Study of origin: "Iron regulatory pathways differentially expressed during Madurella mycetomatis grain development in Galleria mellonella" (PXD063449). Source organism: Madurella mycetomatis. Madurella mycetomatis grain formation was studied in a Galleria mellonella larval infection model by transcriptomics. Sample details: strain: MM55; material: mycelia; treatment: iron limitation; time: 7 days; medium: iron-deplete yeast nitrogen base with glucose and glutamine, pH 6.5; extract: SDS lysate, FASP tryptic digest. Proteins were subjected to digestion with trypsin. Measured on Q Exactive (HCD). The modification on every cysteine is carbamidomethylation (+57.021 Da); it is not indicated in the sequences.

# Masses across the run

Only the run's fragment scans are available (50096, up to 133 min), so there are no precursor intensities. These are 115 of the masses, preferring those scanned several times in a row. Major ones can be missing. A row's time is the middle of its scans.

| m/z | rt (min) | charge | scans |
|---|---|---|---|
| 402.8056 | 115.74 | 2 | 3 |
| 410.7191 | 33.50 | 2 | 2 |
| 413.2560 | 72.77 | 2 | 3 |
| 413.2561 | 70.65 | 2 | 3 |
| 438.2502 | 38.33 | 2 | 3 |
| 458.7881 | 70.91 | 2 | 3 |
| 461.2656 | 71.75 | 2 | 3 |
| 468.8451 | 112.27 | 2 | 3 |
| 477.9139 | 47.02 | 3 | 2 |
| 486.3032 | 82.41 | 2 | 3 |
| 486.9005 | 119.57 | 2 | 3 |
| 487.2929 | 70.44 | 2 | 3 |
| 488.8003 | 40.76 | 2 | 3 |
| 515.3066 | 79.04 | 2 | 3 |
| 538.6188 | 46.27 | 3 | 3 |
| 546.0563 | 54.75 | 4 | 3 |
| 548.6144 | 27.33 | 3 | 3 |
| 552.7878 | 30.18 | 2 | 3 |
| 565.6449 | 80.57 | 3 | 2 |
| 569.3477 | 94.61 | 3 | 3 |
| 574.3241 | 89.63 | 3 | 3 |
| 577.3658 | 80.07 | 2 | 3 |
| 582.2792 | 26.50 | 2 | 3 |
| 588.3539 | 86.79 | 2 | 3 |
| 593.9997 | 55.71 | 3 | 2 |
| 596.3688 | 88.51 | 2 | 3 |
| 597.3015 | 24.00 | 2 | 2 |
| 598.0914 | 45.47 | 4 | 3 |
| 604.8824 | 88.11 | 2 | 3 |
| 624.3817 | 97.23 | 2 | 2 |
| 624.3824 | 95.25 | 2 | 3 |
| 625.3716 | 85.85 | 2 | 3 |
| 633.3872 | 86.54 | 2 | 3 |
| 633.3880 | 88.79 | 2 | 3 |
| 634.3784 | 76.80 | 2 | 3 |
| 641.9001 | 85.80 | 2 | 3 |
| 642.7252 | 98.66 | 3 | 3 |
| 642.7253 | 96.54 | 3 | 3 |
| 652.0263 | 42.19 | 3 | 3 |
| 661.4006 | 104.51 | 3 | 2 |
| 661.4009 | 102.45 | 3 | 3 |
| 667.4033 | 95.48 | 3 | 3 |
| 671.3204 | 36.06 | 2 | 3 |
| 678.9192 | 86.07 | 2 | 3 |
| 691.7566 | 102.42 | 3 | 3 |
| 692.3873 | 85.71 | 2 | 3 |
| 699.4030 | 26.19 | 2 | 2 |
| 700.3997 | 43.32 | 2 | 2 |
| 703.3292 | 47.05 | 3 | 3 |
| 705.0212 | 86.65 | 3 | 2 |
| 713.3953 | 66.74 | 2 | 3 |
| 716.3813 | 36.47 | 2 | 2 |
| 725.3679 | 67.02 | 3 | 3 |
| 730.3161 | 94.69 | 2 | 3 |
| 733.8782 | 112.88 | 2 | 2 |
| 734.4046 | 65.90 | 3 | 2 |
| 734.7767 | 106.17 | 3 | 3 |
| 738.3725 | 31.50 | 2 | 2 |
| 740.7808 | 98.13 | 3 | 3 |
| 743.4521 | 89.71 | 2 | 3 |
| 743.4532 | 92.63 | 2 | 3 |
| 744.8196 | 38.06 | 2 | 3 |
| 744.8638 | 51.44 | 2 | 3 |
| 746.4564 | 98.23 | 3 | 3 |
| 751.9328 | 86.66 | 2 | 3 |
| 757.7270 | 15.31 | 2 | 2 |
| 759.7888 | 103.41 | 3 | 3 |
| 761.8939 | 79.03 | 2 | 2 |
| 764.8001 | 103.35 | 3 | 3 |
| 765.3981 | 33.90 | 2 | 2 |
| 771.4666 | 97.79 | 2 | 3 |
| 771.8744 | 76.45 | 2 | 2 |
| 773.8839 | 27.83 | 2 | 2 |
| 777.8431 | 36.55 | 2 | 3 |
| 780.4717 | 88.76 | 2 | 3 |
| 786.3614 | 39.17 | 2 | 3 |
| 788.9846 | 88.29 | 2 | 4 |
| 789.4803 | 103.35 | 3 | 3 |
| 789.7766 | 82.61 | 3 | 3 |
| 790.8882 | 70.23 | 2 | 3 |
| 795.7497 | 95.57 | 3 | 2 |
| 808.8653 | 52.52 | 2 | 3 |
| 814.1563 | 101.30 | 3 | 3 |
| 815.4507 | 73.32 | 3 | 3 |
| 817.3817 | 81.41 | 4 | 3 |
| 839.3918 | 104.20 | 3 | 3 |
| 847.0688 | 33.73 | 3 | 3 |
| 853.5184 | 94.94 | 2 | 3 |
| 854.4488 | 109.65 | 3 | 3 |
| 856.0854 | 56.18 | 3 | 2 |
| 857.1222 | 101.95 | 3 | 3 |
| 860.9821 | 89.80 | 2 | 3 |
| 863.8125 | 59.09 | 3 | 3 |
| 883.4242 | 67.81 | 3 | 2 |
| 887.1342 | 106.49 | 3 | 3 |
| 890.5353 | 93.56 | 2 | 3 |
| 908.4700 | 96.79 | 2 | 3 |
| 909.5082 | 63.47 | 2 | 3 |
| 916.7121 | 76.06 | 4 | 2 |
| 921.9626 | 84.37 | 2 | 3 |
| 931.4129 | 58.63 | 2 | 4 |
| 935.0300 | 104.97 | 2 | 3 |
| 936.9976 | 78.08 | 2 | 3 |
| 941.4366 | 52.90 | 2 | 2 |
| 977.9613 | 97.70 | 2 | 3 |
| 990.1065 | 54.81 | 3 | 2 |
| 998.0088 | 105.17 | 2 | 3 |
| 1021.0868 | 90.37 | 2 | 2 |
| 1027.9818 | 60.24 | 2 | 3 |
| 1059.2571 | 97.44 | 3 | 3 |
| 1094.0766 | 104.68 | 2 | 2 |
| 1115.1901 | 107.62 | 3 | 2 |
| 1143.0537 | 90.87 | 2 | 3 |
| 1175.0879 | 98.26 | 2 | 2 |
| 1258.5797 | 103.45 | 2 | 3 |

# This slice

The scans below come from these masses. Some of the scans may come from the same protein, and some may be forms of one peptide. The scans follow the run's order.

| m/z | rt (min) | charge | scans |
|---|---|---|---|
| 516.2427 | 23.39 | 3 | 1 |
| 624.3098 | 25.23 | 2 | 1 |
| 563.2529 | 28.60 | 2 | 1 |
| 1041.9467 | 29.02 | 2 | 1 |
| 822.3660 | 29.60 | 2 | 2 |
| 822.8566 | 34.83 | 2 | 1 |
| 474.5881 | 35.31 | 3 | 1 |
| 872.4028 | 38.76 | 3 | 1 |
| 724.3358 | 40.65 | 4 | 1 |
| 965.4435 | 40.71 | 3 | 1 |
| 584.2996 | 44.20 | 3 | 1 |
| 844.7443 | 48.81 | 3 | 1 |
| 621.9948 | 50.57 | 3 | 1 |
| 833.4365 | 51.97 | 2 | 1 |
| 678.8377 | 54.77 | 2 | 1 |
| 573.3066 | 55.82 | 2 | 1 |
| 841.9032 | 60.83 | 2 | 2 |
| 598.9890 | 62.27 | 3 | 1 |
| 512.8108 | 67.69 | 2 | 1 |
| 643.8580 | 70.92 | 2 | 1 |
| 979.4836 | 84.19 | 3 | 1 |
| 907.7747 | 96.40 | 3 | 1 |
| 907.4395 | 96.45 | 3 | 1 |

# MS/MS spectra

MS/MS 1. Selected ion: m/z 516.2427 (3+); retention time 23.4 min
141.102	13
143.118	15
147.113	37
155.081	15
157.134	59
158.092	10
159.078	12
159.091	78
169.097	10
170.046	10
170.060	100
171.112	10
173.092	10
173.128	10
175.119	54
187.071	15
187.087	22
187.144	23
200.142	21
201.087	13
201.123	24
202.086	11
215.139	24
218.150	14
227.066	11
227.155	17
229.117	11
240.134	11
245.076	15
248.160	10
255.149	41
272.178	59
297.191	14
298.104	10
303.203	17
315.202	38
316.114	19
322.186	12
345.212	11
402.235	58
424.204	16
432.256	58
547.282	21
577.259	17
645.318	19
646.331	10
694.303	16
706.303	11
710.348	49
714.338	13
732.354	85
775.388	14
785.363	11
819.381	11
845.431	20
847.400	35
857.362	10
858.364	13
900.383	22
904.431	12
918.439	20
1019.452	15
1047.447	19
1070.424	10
Sequence: ALEDAEAHYDGTVR
ID confidence: 90%
Ion assignments: 157.134 a2; 158.092 y1-NH3; 175.119 y1; 298.104 EDA-H2O internal; 316.114 EDA internal; 424.204 y7++; 432.256 y4; 547.282 y5; 710.348 y6; 847.400 y7; 918.439 y8

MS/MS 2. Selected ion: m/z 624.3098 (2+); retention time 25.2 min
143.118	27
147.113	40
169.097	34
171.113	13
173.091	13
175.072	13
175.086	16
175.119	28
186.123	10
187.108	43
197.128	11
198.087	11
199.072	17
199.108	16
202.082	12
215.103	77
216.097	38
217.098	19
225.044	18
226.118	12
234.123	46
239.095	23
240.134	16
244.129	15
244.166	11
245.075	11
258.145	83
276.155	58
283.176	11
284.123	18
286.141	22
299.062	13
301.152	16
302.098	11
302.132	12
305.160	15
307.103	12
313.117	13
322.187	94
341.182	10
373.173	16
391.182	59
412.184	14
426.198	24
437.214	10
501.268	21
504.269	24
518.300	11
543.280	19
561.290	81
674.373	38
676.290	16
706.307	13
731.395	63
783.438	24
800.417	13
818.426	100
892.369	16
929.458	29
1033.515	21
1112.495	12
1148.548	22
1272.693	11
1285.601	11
Sequence: VDSQSGLGLDEK
ID confidence: 99%
Ion assignments: 143.118 GL-CO internal; 147.113 y1; 171.113 GL internal; 187.108 a2; 198.087 SQ-H2O internal; 215.103 b2; 216.097 SQ internal; 245.075 DE internal; 258.145 y2-H2O; 276.155 y2; 284.123 b3-H2O; 286.141 GLD internal; 302.132 b3; 373.173 y3-H2O; 391.182 y3; 412.184 b4-H2O; 504.269 y4; 543.280 y5-H2O; 561.290 y5; 674.373 y6; 731.395 y7; 800.417 y8-H2O; 818.426 y8; 929.458 y9-NH3; 1033.515 y10; 1148.548 y11

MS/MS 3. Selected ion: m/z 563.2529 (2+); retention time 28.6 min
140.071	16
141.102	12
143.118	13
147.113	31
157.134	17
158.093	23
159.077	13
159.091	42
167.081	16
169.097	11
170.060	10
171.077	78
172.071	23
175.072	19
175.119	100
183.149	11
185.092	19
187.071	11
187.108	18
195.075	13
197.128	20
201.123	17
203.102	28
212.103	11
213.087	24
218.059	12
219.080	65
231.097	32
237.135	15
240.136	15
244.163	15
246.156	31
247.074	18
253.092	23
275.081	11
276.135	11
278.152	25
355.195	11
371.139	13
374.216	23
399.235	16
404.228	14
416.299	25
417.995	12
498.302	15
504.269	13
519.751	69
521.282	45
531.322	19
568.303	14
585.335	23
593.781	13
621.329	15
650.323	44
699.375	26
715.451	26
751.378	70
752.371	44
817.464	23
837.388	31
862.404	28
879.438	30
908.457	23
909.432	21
Sequence: DMQTEFQAR
ID confidence: 99%
Ion assignments: 158.093 y1-NH3; 175.119 y1; 219.080 a2; 246.156 y2; 247.074 b2; 374.216 y3; 521.282 y4; 650.323 y5; 751.378 y6; 862.404 y7-NH3; 879.438 y7

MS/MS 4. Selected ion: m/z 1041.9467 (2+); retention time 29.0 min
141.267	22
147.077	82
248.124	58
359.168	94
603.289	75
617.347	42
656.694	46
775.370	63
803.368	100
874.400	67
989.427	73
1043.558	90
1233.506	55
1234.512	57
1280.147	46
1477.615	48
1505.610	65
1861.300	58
Sequence: SRDPFAEADEDSGQTTQTQ
ID confidence: 99%
Ion assignments: 147.077 y1; 248.124 y2; 359.168 b3; 603.289 b5; 775.370 a7; 803.368 b7; 874.400 b8; 989.427 b9; 1233.506 b11; 1234.512 b11 M+1; 1477.615 a14; 1505.610 b14

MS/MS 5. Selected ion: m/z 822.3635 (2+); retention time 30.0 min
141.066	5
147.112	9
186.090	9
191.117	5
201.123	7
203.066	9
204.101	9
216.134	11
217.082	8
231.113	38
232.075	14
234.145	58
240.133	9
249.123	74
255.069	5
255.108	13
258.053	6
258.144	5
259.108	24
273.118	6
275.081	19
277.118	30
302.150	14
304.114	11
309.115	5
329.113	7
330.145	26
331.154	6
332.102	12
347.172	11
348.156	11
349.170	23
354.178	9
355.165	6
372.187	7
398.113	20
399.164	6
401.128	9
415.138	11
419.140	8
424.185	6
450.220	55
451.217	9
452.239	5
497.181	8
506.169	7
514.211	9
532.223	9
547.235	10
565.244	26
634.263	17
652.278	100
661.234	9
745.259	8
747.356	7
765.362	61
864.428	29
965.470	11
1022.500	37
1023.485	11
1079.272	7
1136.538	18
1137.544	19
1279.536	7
Sequence: EFACNGTVISDTDSK
ID confidence: 99%
Ion assignments: 147.112 y1; 201.123 TV internal; 203.066 SD internal; 216.134 y2-H2O; 217.082 DT internal; 232.075 AC internal; 234.145 y2; 240.133 GTV-H2O internal; 249.123 a2; 255.108 NGT-H2O internal; 258.144 GTV internal; 259.108 b2-H2O; 273.118 NGT internal; 275.081 CN internal; 277.118 b2; 304.114 SDT internal; 330.145 b3-H2O; 332.102 CNG internal; 348.156 b3; 349.170 y3; 372.187 NGTV internal; 419.140 SDTD internal; 450.220 y4; 547.235 y5-H2O; 565.244 y5; 634.263 y6-H2O; 652.278 y6; 661.234 b6-H2O; 747.356 y7-H2O; 765.362 y7; 864.428 y8; 965.470 y9; 1022.500 y10; 1136.538 y11; 1137.544 y11 M+1; 1279.536 y12-NH3

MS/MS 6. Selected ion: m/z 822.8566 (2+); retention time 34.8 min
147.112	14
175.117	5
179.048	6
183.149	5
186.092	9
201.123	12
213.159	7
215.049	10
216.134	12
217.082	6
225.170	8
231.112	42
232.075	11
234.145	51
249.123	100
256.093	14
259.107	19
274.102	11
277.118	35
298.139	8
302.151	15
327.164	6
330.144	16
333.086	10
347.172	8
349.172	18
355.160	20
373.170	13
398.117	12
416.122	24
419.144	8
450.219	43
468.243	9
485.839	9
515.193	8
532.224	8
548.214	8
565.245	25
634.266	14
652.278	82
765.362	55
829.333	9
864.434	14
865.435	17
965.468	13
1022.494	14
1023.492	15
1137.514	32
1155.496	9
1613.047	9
Relative to scan 5, this peptide measures about 0.99 Da heavier. Recurring here: scan 5's y3, y4, y5, y6, y7, y8, y9 and y10. Shifted by that mass: scan 5's y11 to 1137.514.
Sequence: EFACN[Deamidated]GTVISDTDSK
ID confidence: 90%
Ion assignments: 147.112 y1; 201.123 TV internal; 213.159 VI internal; 216.134 y2-H2O; 217.082 DT internal; 232.075 AC internal; 234.145 y2; 249.123 a2; 256.093 N[Deamidated]GT-H2O internal; 259.107 b2-H2O; 274.102 N[Deamidated]GT internal; 277.118 b2; 330.144 b3-H2O; 333.086 CN[Deamidated]G internal; 349.172 y3; 373.170 N[Deamidated]GTV internal; 450.219 y4; 548.214 y5-NH3; 565.245 y5; 634.266 y6-H2O; 652.278 y6; 765.362 y7; 864.434 y8; 965.468 y9; 1022.494 y10; 1023.492 y10 M+1; 1137.514 y11

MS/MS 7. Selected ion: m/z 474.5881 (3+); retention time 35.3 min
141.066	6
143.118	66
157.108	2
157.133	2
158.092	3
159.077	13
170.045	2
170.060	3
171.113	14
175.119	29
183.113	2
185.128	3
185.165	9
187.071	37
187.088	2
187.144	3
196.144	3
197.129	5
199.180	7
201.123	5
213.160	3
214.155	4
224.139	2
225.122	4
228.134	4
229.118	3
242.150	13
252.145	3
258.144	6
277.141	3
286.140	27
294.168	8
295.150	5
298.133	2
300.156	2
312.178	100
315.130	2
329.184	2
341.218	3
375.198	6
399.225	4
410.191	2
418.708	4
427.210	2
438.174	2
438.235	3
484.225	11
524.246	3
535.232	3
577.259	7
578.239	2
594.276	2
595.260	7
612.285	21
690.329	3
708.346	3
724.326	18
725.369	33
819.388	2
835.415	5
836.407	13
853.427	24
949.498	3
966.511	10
Sequence: GLGEVIQLQGDHR
ID confidence: 99%
Ion assignments: 143.118 a2; 157.108 y1-H2O; 158.092 y1-NH3; 159.077 GE-CO internal; 171.113 b2; 175.119 y1; 185.165 VI-CO internal; 187.071 GE internal; 201.123 EV-CO internal; 213.160 VI internal; 214.155 IQ-CO internal; 228.134 b3; 229.118 EV internal; 242.150 IQ internal; 286.140 GEV internal; 294.168 y2-H2O; 295.150 y2-NH3; 298.133 y5-NH3++; 300.156 LGE internal; 312.178 y2; 341.218 VIQ internal; 399.225 LGEV internal; 418.708 y7-NH3++; 438.174 QGDH internal; 438.235 b5-H2O; 484.225 y4; 594.276 y5-H2O; 595.260 y5-NH3; 612.285 y5; 708.346 y6-NH3; 725.369 y6; 835.415 y7-H2O; 836.407 y7-NH3; 853.427 y7; 966.511 y8

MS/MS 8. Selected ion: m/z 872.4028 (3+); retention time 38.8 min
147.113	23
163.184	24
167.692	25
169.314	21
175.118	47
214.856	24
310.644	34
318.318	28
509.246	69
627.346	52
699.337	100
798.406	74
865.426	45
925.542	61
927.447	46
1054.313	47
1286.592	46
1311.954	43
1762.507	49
Sequence: AREDGVAVEQTSSGDTFEQVYGGGR
ID confidence: 90%
Ion assignments: 175.118 y1; 509.246 y5; 699.337 b7; 798.406 b8; 927.447 b9

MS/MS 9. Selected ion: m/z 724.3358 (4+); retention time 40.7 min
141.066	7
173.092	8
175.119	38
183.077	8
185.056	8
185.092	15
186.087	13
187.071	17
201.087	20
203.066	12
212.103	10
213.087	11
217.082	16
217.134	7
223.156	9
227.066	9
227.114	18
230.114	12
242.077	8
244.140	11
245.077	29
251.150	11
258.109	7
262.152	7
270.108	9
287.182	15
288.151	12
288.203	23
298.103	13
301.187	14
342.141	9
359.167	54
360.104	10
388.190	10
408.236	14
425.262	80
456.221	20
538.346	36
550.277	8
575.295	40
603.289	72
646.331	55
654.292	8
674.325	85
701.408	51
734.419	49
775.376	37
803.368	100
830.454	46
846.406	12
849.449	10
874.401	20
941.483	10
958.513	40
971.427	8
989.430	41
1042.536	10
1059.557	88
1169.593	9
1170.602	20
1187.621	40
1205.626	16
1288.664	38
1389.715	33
Relative to scan 4, this peptide measures about 811.44 Da heavier. The peaks in common include that scan's b3, b5, b7, b8 and b9. Moved by the same mass: that scan's y1 to 958.513 (y7 here), y2 to 1059.557 (y8 here).
Sequence: SRDPFAEADEDSGQTTQTQEYIHIR
ID confidence: 98%
Ion assignments: 173.092 AE-CO internal; 175.119 y1; 183.077 AE-H2O internal; 185.056 DS-H2O internal; 185.092 DP-CO internal; 186.087 GQ internal; 187.071 AD internal; 201.087 AE internal; 203.066 DS internal; 212.103 QT-H2O internal; 213.087 DP internal; 217.082 DE-CO internal; 223.156 IH-CO internal; 227.066 DE-H2O internal; 227.114 b2-NH3; 230.114 QT internal; 244.140 b2; 245.077 DE internal; 251.150 IH internal; 258.109 QE internal; 288.203 y2; 342.141 b3-NH3; 359.167 b3; 360.104 DED internal; 408.236 y3-NH3; 425.262 y3; 456.221 b4; 538.346 y4; 575.295 a5; 603.289 b5; 646.331 a6; 674.325 b6; 701.408 y5; 775.376 a7; 803.368 b7; 830.454 y6; 846.406 a8; 874.401 b8; 941.483 y7-NH3; 958.513 y7; 971.427 b9-H2O; 989.430 b9; 1042.536 y8-NH3; 1059.557 y8; 1187.621 y9; 1288.664 y10; 1389.715 y11

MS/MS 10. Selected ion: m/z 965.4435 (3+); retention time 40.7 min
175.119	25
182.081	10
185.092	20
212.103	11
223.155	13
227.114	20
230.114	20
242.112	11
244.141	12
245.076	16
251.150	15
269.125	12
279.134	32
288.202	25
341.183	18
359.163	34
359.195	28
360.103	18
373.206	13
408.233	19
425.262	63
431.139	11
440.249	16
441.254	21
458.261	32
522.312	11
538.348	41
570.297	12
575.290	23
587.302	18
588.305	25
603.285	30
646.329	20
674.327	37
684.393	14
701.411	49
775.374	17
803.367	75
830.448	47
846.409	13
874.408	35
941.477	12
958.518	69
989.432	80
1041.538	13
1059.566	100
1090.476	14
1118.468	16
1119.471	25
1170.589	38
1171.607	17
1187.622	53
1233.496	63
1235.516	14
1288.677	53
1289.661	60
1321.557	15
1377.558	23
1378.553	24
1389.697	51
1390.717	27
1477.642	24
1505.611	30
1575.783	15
The same neutral mass as scan 9, in a different charge state and at about the same time. Recurring here: scan 9's y4, y5, y6, y7, y8, y9, y10 and y11.
Sequence: SRDPFAEADEDSGQTTQTQEYIHIR
ID confidence: 99%
Ion assignments: 175.119 y1; 212.103 QT-H2O internal; 223.155 IH-CO internal; 227.114 b2-NH3; 230.114 QT internal; 244.141 b2; 245.076 DE internal; 251.150 IH internal; 288.202 y2; 359.163 b3; 360.103 DED internal; 408.233 y3-NH3; 425.262 y3; 431.139 ADED internal; 538.348 y4; 575.290 a5; 603.285 b5; 646.329 a6; 674.327 b6; 684.393 y5-NH3; 701.411 y5; 775.374 a7; 803.367 b7; 830.448 y6; 846.409 a8; 874.408 b8; 941.477 y7-NH3; 958.518 y7; 989.432 b9; 1041.538 y8-H2O; 1059.566 y8; 1090.476 a10; 1118.468 b10; 1170.589 y9-NH3; 1187.622 y9; 1233.496 b11; 1235.516 b22++; 1288.677 y10; 1377.558 b13; 1378.553 b13 M+1; 1389.697 y11; 1505.611 b14

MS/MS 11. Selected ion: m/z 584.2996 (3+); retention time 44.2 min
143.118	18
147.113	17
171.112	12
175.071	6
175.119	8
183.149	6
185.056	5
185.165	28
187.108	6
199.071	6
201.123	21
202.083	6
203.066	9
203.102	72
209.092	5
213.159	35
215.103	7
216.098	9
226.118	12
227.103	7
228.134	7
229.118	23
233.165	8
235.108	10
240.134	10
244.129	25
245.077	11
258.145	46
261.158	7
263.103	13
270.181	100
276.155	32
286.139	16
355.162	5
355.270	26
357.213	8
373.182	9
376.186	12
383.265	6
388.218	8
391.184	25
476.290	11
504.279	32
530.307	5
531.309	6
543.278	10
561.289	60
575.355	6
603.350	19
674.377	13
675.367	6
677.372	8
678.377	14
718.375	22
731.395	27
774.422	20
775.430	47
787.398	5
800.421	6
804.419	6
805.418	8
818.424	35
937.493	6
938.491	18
Relative to scan 2, this peptide measures about 503.27 Da heavier. The peaks in common include scan 2's y1, y2, y3, y5, y6, y7 and y8. Moved by the same mass: that scan's b2 to 718.375 (b6 here), b3 to 805.418 (b7 here).
Sequence: KDFLVDSQSGLGLDEK
ID confidence: 99%
Ion assignments: 147.113 y1; 226.118 b2-H2O; 227.103 b2-NH3; 228.134 GLG internal; 244.129 b2; 258.145 y2-H2O; 276.155 y2; 286.139 GLD internal; 373.182 b3-H2O; 376.186 DFL internal; 391.184 y3; 504.279 b4; 543.278 y5-H2O; 561.289 y5; 575.355 a5; 603.350 b5; 674.377 y6; 718.375 b6; 731.395 y7; 787.398 b7-H2O; 800.421 y8-H2O; 805.418 b7; 818.424 y8

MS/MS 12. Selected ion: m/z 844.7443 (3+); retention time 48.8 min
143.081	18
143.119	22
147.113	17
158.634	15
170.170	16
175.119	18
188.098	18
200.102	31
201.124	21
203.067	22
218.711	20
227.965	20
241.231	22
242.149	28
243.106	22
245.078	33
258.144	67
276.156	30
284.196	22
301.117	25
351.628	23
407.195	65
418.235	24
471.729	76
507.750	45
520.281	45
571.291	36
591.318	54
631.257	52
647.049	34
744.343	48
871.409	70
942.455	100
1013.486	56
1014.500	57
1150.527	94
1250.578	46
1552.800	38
Sequence: KLEAEDGQAAAGAAVSDEEVALMEK
ID confidence: 90%
Ion assignments: 143.081 AA internal; 147.113 y1; 200.102 QA internal; 203.067 SD internal; 242.149 AAV internal; 245.078 ED internal; 258.144 y2-H2O; 276.156 y2; 284.196 VAL internal; 301.117 DGQ internal; 407.195 y3; 471.729 b9++; 520.281 y4; 591.318 y5; 871.409 b8; 942.455 b9; 1013.486 b10; 1150.527 y10

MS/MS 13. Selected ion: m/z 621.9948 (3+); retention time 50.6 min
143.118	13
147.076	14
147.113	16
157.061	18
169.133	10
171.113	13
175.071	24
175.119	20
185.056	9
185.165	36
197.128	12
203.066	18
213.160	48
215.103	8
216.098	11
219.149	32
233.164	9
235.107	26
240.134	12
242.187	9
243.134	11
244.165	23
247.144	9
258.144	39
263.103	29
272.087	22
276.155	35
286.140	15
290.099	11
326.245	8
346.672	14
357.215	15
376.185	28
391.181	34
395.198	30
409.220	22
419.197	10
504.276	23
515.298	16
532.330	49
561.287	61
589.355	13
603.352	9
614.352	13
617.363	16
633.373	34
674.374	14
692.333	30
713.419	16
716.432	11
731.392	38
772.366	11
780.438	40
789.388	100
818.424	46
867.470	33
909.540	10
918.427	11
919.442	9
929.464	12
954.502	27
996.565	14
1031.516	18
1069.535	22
Compared with scan 11, this peptide measures about 113.09 Da heavier. Recurring here: that scan's y1, y2, y3, y5, y6, y7 and y8. Shifted by that mass: that scan's b2 to 357.215 (b3 here), b4 to 617.363 (b5 here), b5 to 716.432 (b6 here).
Sequence: IKDFLVDSQSGLGLDEK
ID confidence: 99%
Ion assignments: 147.113 y1; 242.187 b2; 258.144 y2-H2O; 276.155 y2; 286.140 GLD internal; 357.215 b3; 376.185 DFL internal; 391.181 y3; 504.276 b4; 561.287 y5; 617.363 b5; 674.374 y6; 716.432 b6; 731.392 y7; 818.424 y8; 929.464 y9-NH3
Likely also present: VLLEPPADFSR (2+), giving 175.119 y1; 213.160 b2; 326.245 b3; 409.220 y3; 692.333 y6; 789.388 y7; 918.427 y8; 1031.516 y9

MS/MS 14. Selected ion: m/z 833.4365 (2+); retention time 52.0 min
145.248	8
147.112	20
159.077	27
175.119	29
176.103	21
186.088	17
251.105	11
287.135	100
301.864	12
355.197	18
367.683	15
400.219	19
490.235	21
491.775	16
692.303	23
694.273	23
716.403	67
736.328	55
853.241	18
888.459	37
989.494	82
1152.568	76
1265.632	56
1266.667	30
Sequence: TGQILYTGDILNNSR isolated at M+1
ID confidence: 99%
Ion assignments: 159.077 b2; 175.119 y1; 186.088 GQ internal; 287.135 b3; 400.219 b4; 490.235 y4; 716.403 y6; 888.459 y8; 989.494 y9; 1152.568 y10; 1265.632 y11

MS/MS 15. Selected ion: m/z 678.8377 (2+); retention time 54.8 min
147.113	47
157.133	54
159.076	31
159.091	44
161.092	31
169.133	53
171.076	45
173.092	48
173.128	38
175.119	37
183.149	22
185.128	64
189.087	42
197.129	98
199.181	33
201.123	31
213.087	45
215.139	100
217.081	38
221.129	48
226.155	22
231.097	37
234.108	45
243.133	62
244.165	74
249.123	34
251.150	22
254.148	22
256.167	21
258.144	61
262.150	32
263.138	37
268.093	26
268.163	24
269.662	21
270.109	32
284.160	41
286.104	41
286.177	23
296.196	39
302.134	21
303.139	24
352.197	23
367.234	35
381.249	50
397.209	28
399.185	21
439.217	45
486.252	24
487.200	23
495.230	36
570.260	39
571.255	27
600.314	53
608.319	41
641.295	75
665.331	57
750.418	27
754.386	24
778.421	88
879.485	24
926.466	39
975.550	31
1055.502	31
Sequence: STLETALAMYEK
ID confidence: 99%
Ion assignments: 147.113 y1; 161.092 a2; 171.076 b2-H2O; 189.087 b2; 256.167 ALA internal; 258.144 y2-H2O; 268.163 TAL-H2O internal; 284.160 b3-H2O; 286.177 TAL internal; 302.134 ETA internal; 439.217 y3; 570.260 y4; 641.295 y5; 754.386 y6; 926.466 y8; 1055.502 y9

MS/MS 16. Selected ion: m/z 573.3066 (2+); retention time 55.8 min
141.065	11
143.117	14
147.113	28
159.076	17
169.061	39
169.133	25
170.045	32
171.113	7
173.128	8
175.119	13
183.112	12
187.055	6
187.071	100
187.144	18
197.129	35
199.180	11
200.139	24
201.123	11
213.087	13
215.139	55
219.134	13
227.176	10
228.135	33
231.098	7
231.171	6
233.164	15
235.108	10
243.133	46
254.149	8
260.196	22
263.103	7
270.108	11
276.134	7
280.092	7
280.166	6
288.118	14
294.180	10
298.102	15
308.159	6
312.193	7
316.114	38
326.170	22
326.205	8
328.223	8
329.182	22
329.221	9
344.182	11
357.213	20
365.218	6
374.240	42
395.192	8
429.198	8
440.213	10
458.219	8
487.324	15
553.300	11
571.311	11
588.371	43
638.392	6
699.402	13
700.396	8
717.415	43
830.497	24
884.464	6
Sequence: [Acetyl]-SGEIETLNLK
ID confidence: 99%
Ion assignments: 147.113 y1; 159.076 a2; 169.061 b2-H2O; 187.071 b2; 187.144 TL-CO internal; 197.129 TL-H2O internal; 200.139 LN-CO internal; 213.087 ET-H2O internal; 215.139 TL internal; 228.135 LN internal; 231.098 ET internal; 243.133 EI internal; 260.196 y2; 288.118 a3; 298.102 b3-H2O; 316.114 b3; 326.170 IET-H2O internal; 329.182 TLN internal; 344.182 IET internal; 357.213 y3-NH3; 374.240 y3; 429.198 b4; 487.324 y4; 588.371 y5; 699.402 y6-H2O; 717.415 y6; 830.497 y7

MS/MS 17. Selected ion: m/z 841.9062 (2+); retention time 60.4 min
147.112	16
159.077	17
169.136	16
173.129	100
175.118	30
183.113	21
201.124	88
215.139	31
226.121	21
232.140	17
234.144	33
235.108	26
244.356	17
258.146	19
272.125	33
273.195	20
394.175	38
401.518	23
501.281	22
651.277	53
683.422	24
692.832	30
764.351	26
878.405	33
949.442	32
Sequence: SILSADFANLGAECSK
ID confidence: 99%
Ion assignments: 147.112 y1; 159.077 SA internal; 173.129 a2; 183.113 b2-H2O; 201.124 b2; 234.144 y2; 394.175 y3; 651.277 y6; 878.405 y8; 949.442 y9

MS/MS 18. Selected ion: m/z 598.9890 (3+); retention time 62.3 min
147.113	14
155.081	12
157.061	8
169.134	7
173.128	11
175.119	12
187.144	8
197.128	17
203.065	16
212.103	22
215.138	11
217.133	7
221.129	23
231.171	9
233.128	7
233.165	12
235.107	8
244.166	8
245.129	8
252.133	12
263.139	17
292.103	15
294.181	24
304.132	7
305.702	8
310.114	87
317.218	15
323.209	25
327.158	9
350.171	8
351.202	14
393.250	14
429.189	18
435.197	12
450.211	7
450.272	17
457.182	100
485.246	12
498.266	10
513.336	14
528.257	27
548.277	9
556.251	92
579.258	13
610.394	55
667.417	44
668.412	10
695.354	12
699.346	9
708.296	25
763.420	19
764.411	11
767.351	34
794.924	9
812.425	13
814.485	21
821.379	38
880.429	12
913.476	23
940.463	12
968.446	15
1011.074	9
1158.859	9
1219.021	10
Sequence: DGHFVPNLTFGPPVVAK
ID confidence: 99%
Ion assignments: 147.113 y1; 155.081 GP internal; 169.134 VP-CO internal; 187.144 LT-CO internal; 197.128 VP internal; 212.103 PN internal; 215.138 LT internal; 252.133 GPP internal; 292.103 b3-H2O; 294.181 PPV internal; 305.702 y6++; 310.114 b3; 317.218 y3; 327.158 b6++; 351.202 GPPV internal; 393.250 PPVV internal; 429.189 a4; 457.182 b4; 513.336 y5; 528.257 a5; 556.251 b5; 610.394 y6; 667.417 y7; 767.351 b7; 814.485 y8; 880.429 b8

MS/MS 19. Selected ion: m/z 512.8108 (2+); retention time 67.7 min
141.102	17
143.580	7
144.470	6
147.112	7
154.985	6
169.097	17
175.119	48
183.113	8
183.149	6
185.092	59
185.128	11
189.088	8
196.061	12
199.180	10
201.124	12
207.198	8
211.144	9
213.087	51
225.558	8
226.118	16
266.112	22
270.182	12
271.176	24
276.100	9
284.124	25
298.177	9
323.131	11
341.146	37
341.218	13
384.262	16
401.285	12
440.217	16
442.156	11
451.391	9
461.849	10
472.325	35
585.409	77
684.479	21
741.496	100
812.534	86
Sequence: DPAGVIALLR
ID confidence: 99%
Ion assignments: 141.102 PA-CO internal; 169.097 PA internal; 175.119 y1; 185.092 a2; 185.128 IA internal; 213.087 b2; 226.118 PAG internal; 266.112 b3-H2O; 270.182 GVI internal; 271.176 y2-NH3; 284.124 b3; 323.131 b4-H2O; 341.146 b4; 341.218 AGVI internal; 384.262 y3-NH3; 401.285 y3; 440.217 b5; 472.325 y4; 585.409 y5; 684.479 y6; 741.496 y7; 812.534 y8

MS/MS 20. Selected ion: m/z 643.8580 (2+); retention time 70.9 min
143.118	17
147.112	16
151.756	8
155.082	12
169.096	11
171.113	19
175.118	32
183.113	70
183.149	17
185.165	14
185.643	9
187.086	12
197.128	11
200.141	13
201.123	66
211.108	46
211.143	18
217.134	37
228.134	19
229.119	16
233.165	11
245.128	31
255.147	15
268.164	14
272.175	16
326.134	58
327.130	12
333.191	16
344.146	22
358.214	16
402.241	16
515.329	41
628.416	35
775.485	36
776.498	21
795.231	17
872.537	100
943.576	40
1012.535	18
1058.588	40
Sequence: EVDAPFILNLR
ID confidence: 99%
Ion assignments: 169.096 AP internal; 175.118 y1; 200.141 LN-CO internal; 201.123 a2; 211.108 b2-H2O; 217.134 PF-CO internal; 228.134 LN internal; 229.119 b2; 245.128 PF internal; 326.134 b3-H2O; 344.146 b3; 358.214 PFI internal; 402.241 y3; 515.329 y4; 628.416 y5; 775.485 y6; 872.537 y7; 943.576 y8; 1058.588 y9

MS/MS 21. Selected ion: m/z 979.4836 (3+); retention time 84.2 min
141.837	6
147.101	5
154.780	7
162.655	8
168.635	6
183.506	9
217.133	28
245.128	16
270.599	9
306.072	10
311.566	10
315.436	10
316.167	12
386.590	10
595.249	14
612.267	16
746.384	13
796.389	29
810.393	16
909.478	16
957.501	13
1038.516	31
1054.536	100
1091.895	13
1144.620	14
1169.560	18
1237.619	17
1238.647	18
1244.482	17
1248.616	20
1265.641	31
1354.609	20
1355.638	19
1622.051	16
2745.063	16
Sequence: QDRPDLALELNPFAGQDPFSTYVQGR isolated at M+2
ID confidence: 80%
Not ruled out: QDRPDLALELNPFAGQ[Deamidated]DPFSTYVQGR isolated at M+1 (10%)
The extra dalton could be deamidation or an isotope peak.
Ion assignments for the leading candidate: 217.133 PF-CO internal; 245.128 PF internal; 316.167 PFA internal; 595.249 b5-NH3; 612.267 b5; 746.384 b13-H2O++; 796.389 b7; 909.478 b8; 1038.516 b9; 1054.536 y9; 1169.560 y10; 1248.616 b11-NH3; 1265.641 b11

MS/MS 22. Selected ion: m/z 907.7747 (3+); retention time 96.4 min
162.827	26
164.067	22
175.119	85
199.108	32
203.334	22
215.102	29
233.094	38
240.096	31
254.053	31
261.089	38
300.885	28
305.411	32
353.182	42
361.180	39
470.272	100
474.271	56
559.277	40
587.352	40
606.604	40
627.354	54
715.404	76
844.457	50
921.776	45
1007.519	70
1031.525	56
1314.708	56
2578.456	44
Sequence: EMVSDPTVQQLLDQEYEQLLADR isolated at M+1
ID confidence: 90%
Ion assignments: 175.119 y1; 199.108 PT internal; 233.094 a2; 261.089 b2; 361.180 y3; 474.271 y4; 587.352 y5; 715.404 y6; 844.457 y7; 1007.519 y8; 1031.525 y17++

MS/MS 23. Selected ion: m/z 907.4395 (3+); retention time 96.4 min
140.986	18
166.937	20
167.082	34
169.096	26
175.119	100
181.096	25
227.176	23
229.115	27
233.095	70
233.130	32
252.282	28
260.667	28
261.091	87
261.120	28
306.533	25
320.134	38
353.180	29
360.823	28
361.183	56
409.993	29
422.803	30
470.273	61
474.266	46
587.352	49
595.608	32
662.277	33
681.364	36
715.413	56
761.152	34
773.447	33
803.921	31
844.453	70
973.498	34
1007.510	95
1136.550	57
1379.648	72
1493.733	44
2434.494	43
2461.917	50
Sequence: EMVSDPTVQQLLDQEYEQLLADR
ID confidence: 90%
Ion assignments: 175.119 y1; 181.096 y3++; 227.176 LL internal; 233.095 a2; 261.091 b2; 361.183 y3; 474.266 y4; 587.352 y5; 715.413 y6; 844.453 y7; 1007.510 y8; 1136.550 y9; 1379.648 y11

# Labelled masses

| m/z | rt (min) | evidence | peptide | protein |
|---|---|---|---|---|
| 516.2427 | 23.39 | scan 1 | ALEDAEAHYDGTVR | DNA-directed RNA polymerase subunit (A0A175WB40) |
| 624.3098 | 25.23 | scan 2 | VDSQSGLGLDEK | Eukaryotic translation initiation factor eIF-1 (A0A175WGC2) |
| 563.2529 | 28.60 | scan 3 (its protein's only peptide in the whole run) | DMQTEFQAR | Vacuolar protein-sorting-associated protein 46 (A0A175W4T2) (rests on one peptide) |
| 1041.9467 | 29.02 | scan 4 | SRDPFAEADEDSGQTTQTQ | Eukaryotic translation initiation factor eIF-1 (A0A175WGC2) |
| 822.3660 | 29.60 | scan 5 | EFACNGTVISDTDSK | Eukaryotic translation initiation factor eIF-1 (A0A175WGC2) |
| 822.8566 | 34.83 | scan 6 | EFACN[Deamidated]GTVISDTDSK | Eukaryotic translation initiation factor eIF-1 (A0A175WGC2) |
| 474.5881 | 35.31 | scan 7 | GLGEVIQLQGDHR | Eukaryotic translation initiation factor eIF-1 (A0A175WGC2) |
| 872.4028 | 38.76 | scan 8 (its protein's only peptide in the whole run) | AREDGVAVEQTSSGDTFEQVYGGGR | Cleavage and polyadenylation specificity factor subunit 2 (A0A175WB79) (rests on one peptide) |
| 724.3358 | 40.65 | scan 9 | SRDPFAEADEDSGQTTQTQEYIHIR | Eukaryotic translation initiation factor eIF-1 (A0A175WGC2) |
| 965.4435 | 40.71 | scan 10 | SRDPFAEADEDSGQTTQTQEYIHIR | Eukaryotic translation initiation factor eIF-1 (A0A175WGC2) |
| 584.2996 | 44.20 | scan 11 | KDFLVDSQSGLGLDEK | Eukaryotic translation initiation factor eIF-1 (A0A175WGC2) |
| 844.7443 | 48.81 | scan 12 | KLEAEDGQAAAGAAVSDEEVALMEK | Nucleoporin NUP120 (A0A175W9D5) |
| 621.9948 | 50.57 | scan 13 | IKDFLVDSQSGLGLDEK | Eukaryotic translation initiation factor eIF-1 (A0A175WGC2) |
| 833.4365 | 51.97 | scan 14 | TGQILYTGDILNNSR isolated at M+1 | Nucleoporin NUP120 (A0A175W9D5) |
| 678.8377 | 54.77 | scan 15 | STLETALAMYEK | Nucleoporin NUP120 (A0A175W9D5) |
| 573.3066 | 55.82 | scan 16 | [Acetyl]-SGEIETLNLK | Eukaryotic translation initiation factor eIF-1 (A0A175WGC2) |
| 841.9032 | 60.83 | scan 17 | SILSADFANLGAECSK | Ribulose-phosphate 3-epimerase (A0A175VWJ4) |
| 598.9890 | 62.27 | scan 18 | DGHFVPNLTFGPPVVAK | Ribulose-phosphate 3-epimerase (A0A175VWJ4) |
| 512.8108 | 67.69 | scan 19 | DPAGVIALLR | Ribulose-phosphate 3-epimerase (A0A175VWJ4) |
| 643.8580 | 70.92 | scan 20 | EVDAPFILNLR | Nucleoporin NUP120 (A0A175W9D5) |
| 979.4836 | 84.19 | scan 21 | QDRPDLALELNPFAGQDPFSTYVQGR isolated at M+2 (uncertain) | Nucleoporin NUP120 (A0A175W9D5) |
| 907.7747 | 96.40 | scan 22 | EMVSDPTVQQLLDQEYEQLLADR isolated at M+1 | DNA-directed RNA polymerase subunit (A0A175WB40) |
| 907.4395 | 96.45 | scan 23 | EMVSDPTVQQLLDQEYEQLLADR | DNA-directed RNA polymerase subunit (A0A175WB40) |

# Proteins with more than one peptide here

- Scans 1, 22 and 23: 2 peptides of DNA-directed RNA polymerase subunit (MMYC01_204131, A0A175WB40). These scans cover residues 860-873 and 935-957 of its 1755 residues.
- Scans 2, 4, 5, 6, 7, 9, 10, 11, 13 and 16: 8 peptides of Eukaryotic translation initiation factor eIF-1 (MMYC01_200812, A0A175WGC2). These scans cover residues 2-36, 68-95 and 98-114 of its 121 residues.
- Scans 12, 14, 15, 20 and 21: 5 peptides of Nucleoporin NUP120 (MMYC01_203021, A0A175W9D5). These scans cover residues 100-110, 285-299, 461-472, 843-868 and 1151-1175 of its 1229 residues.
- Scans 17, 18 and 19: 3 peptides of Ribulose-phosphate 3-epimerase (MMYC01_207501, A0A175VWJ4). These scans cover residues 10-25, 40-56 and 235-244 of its 254 residues.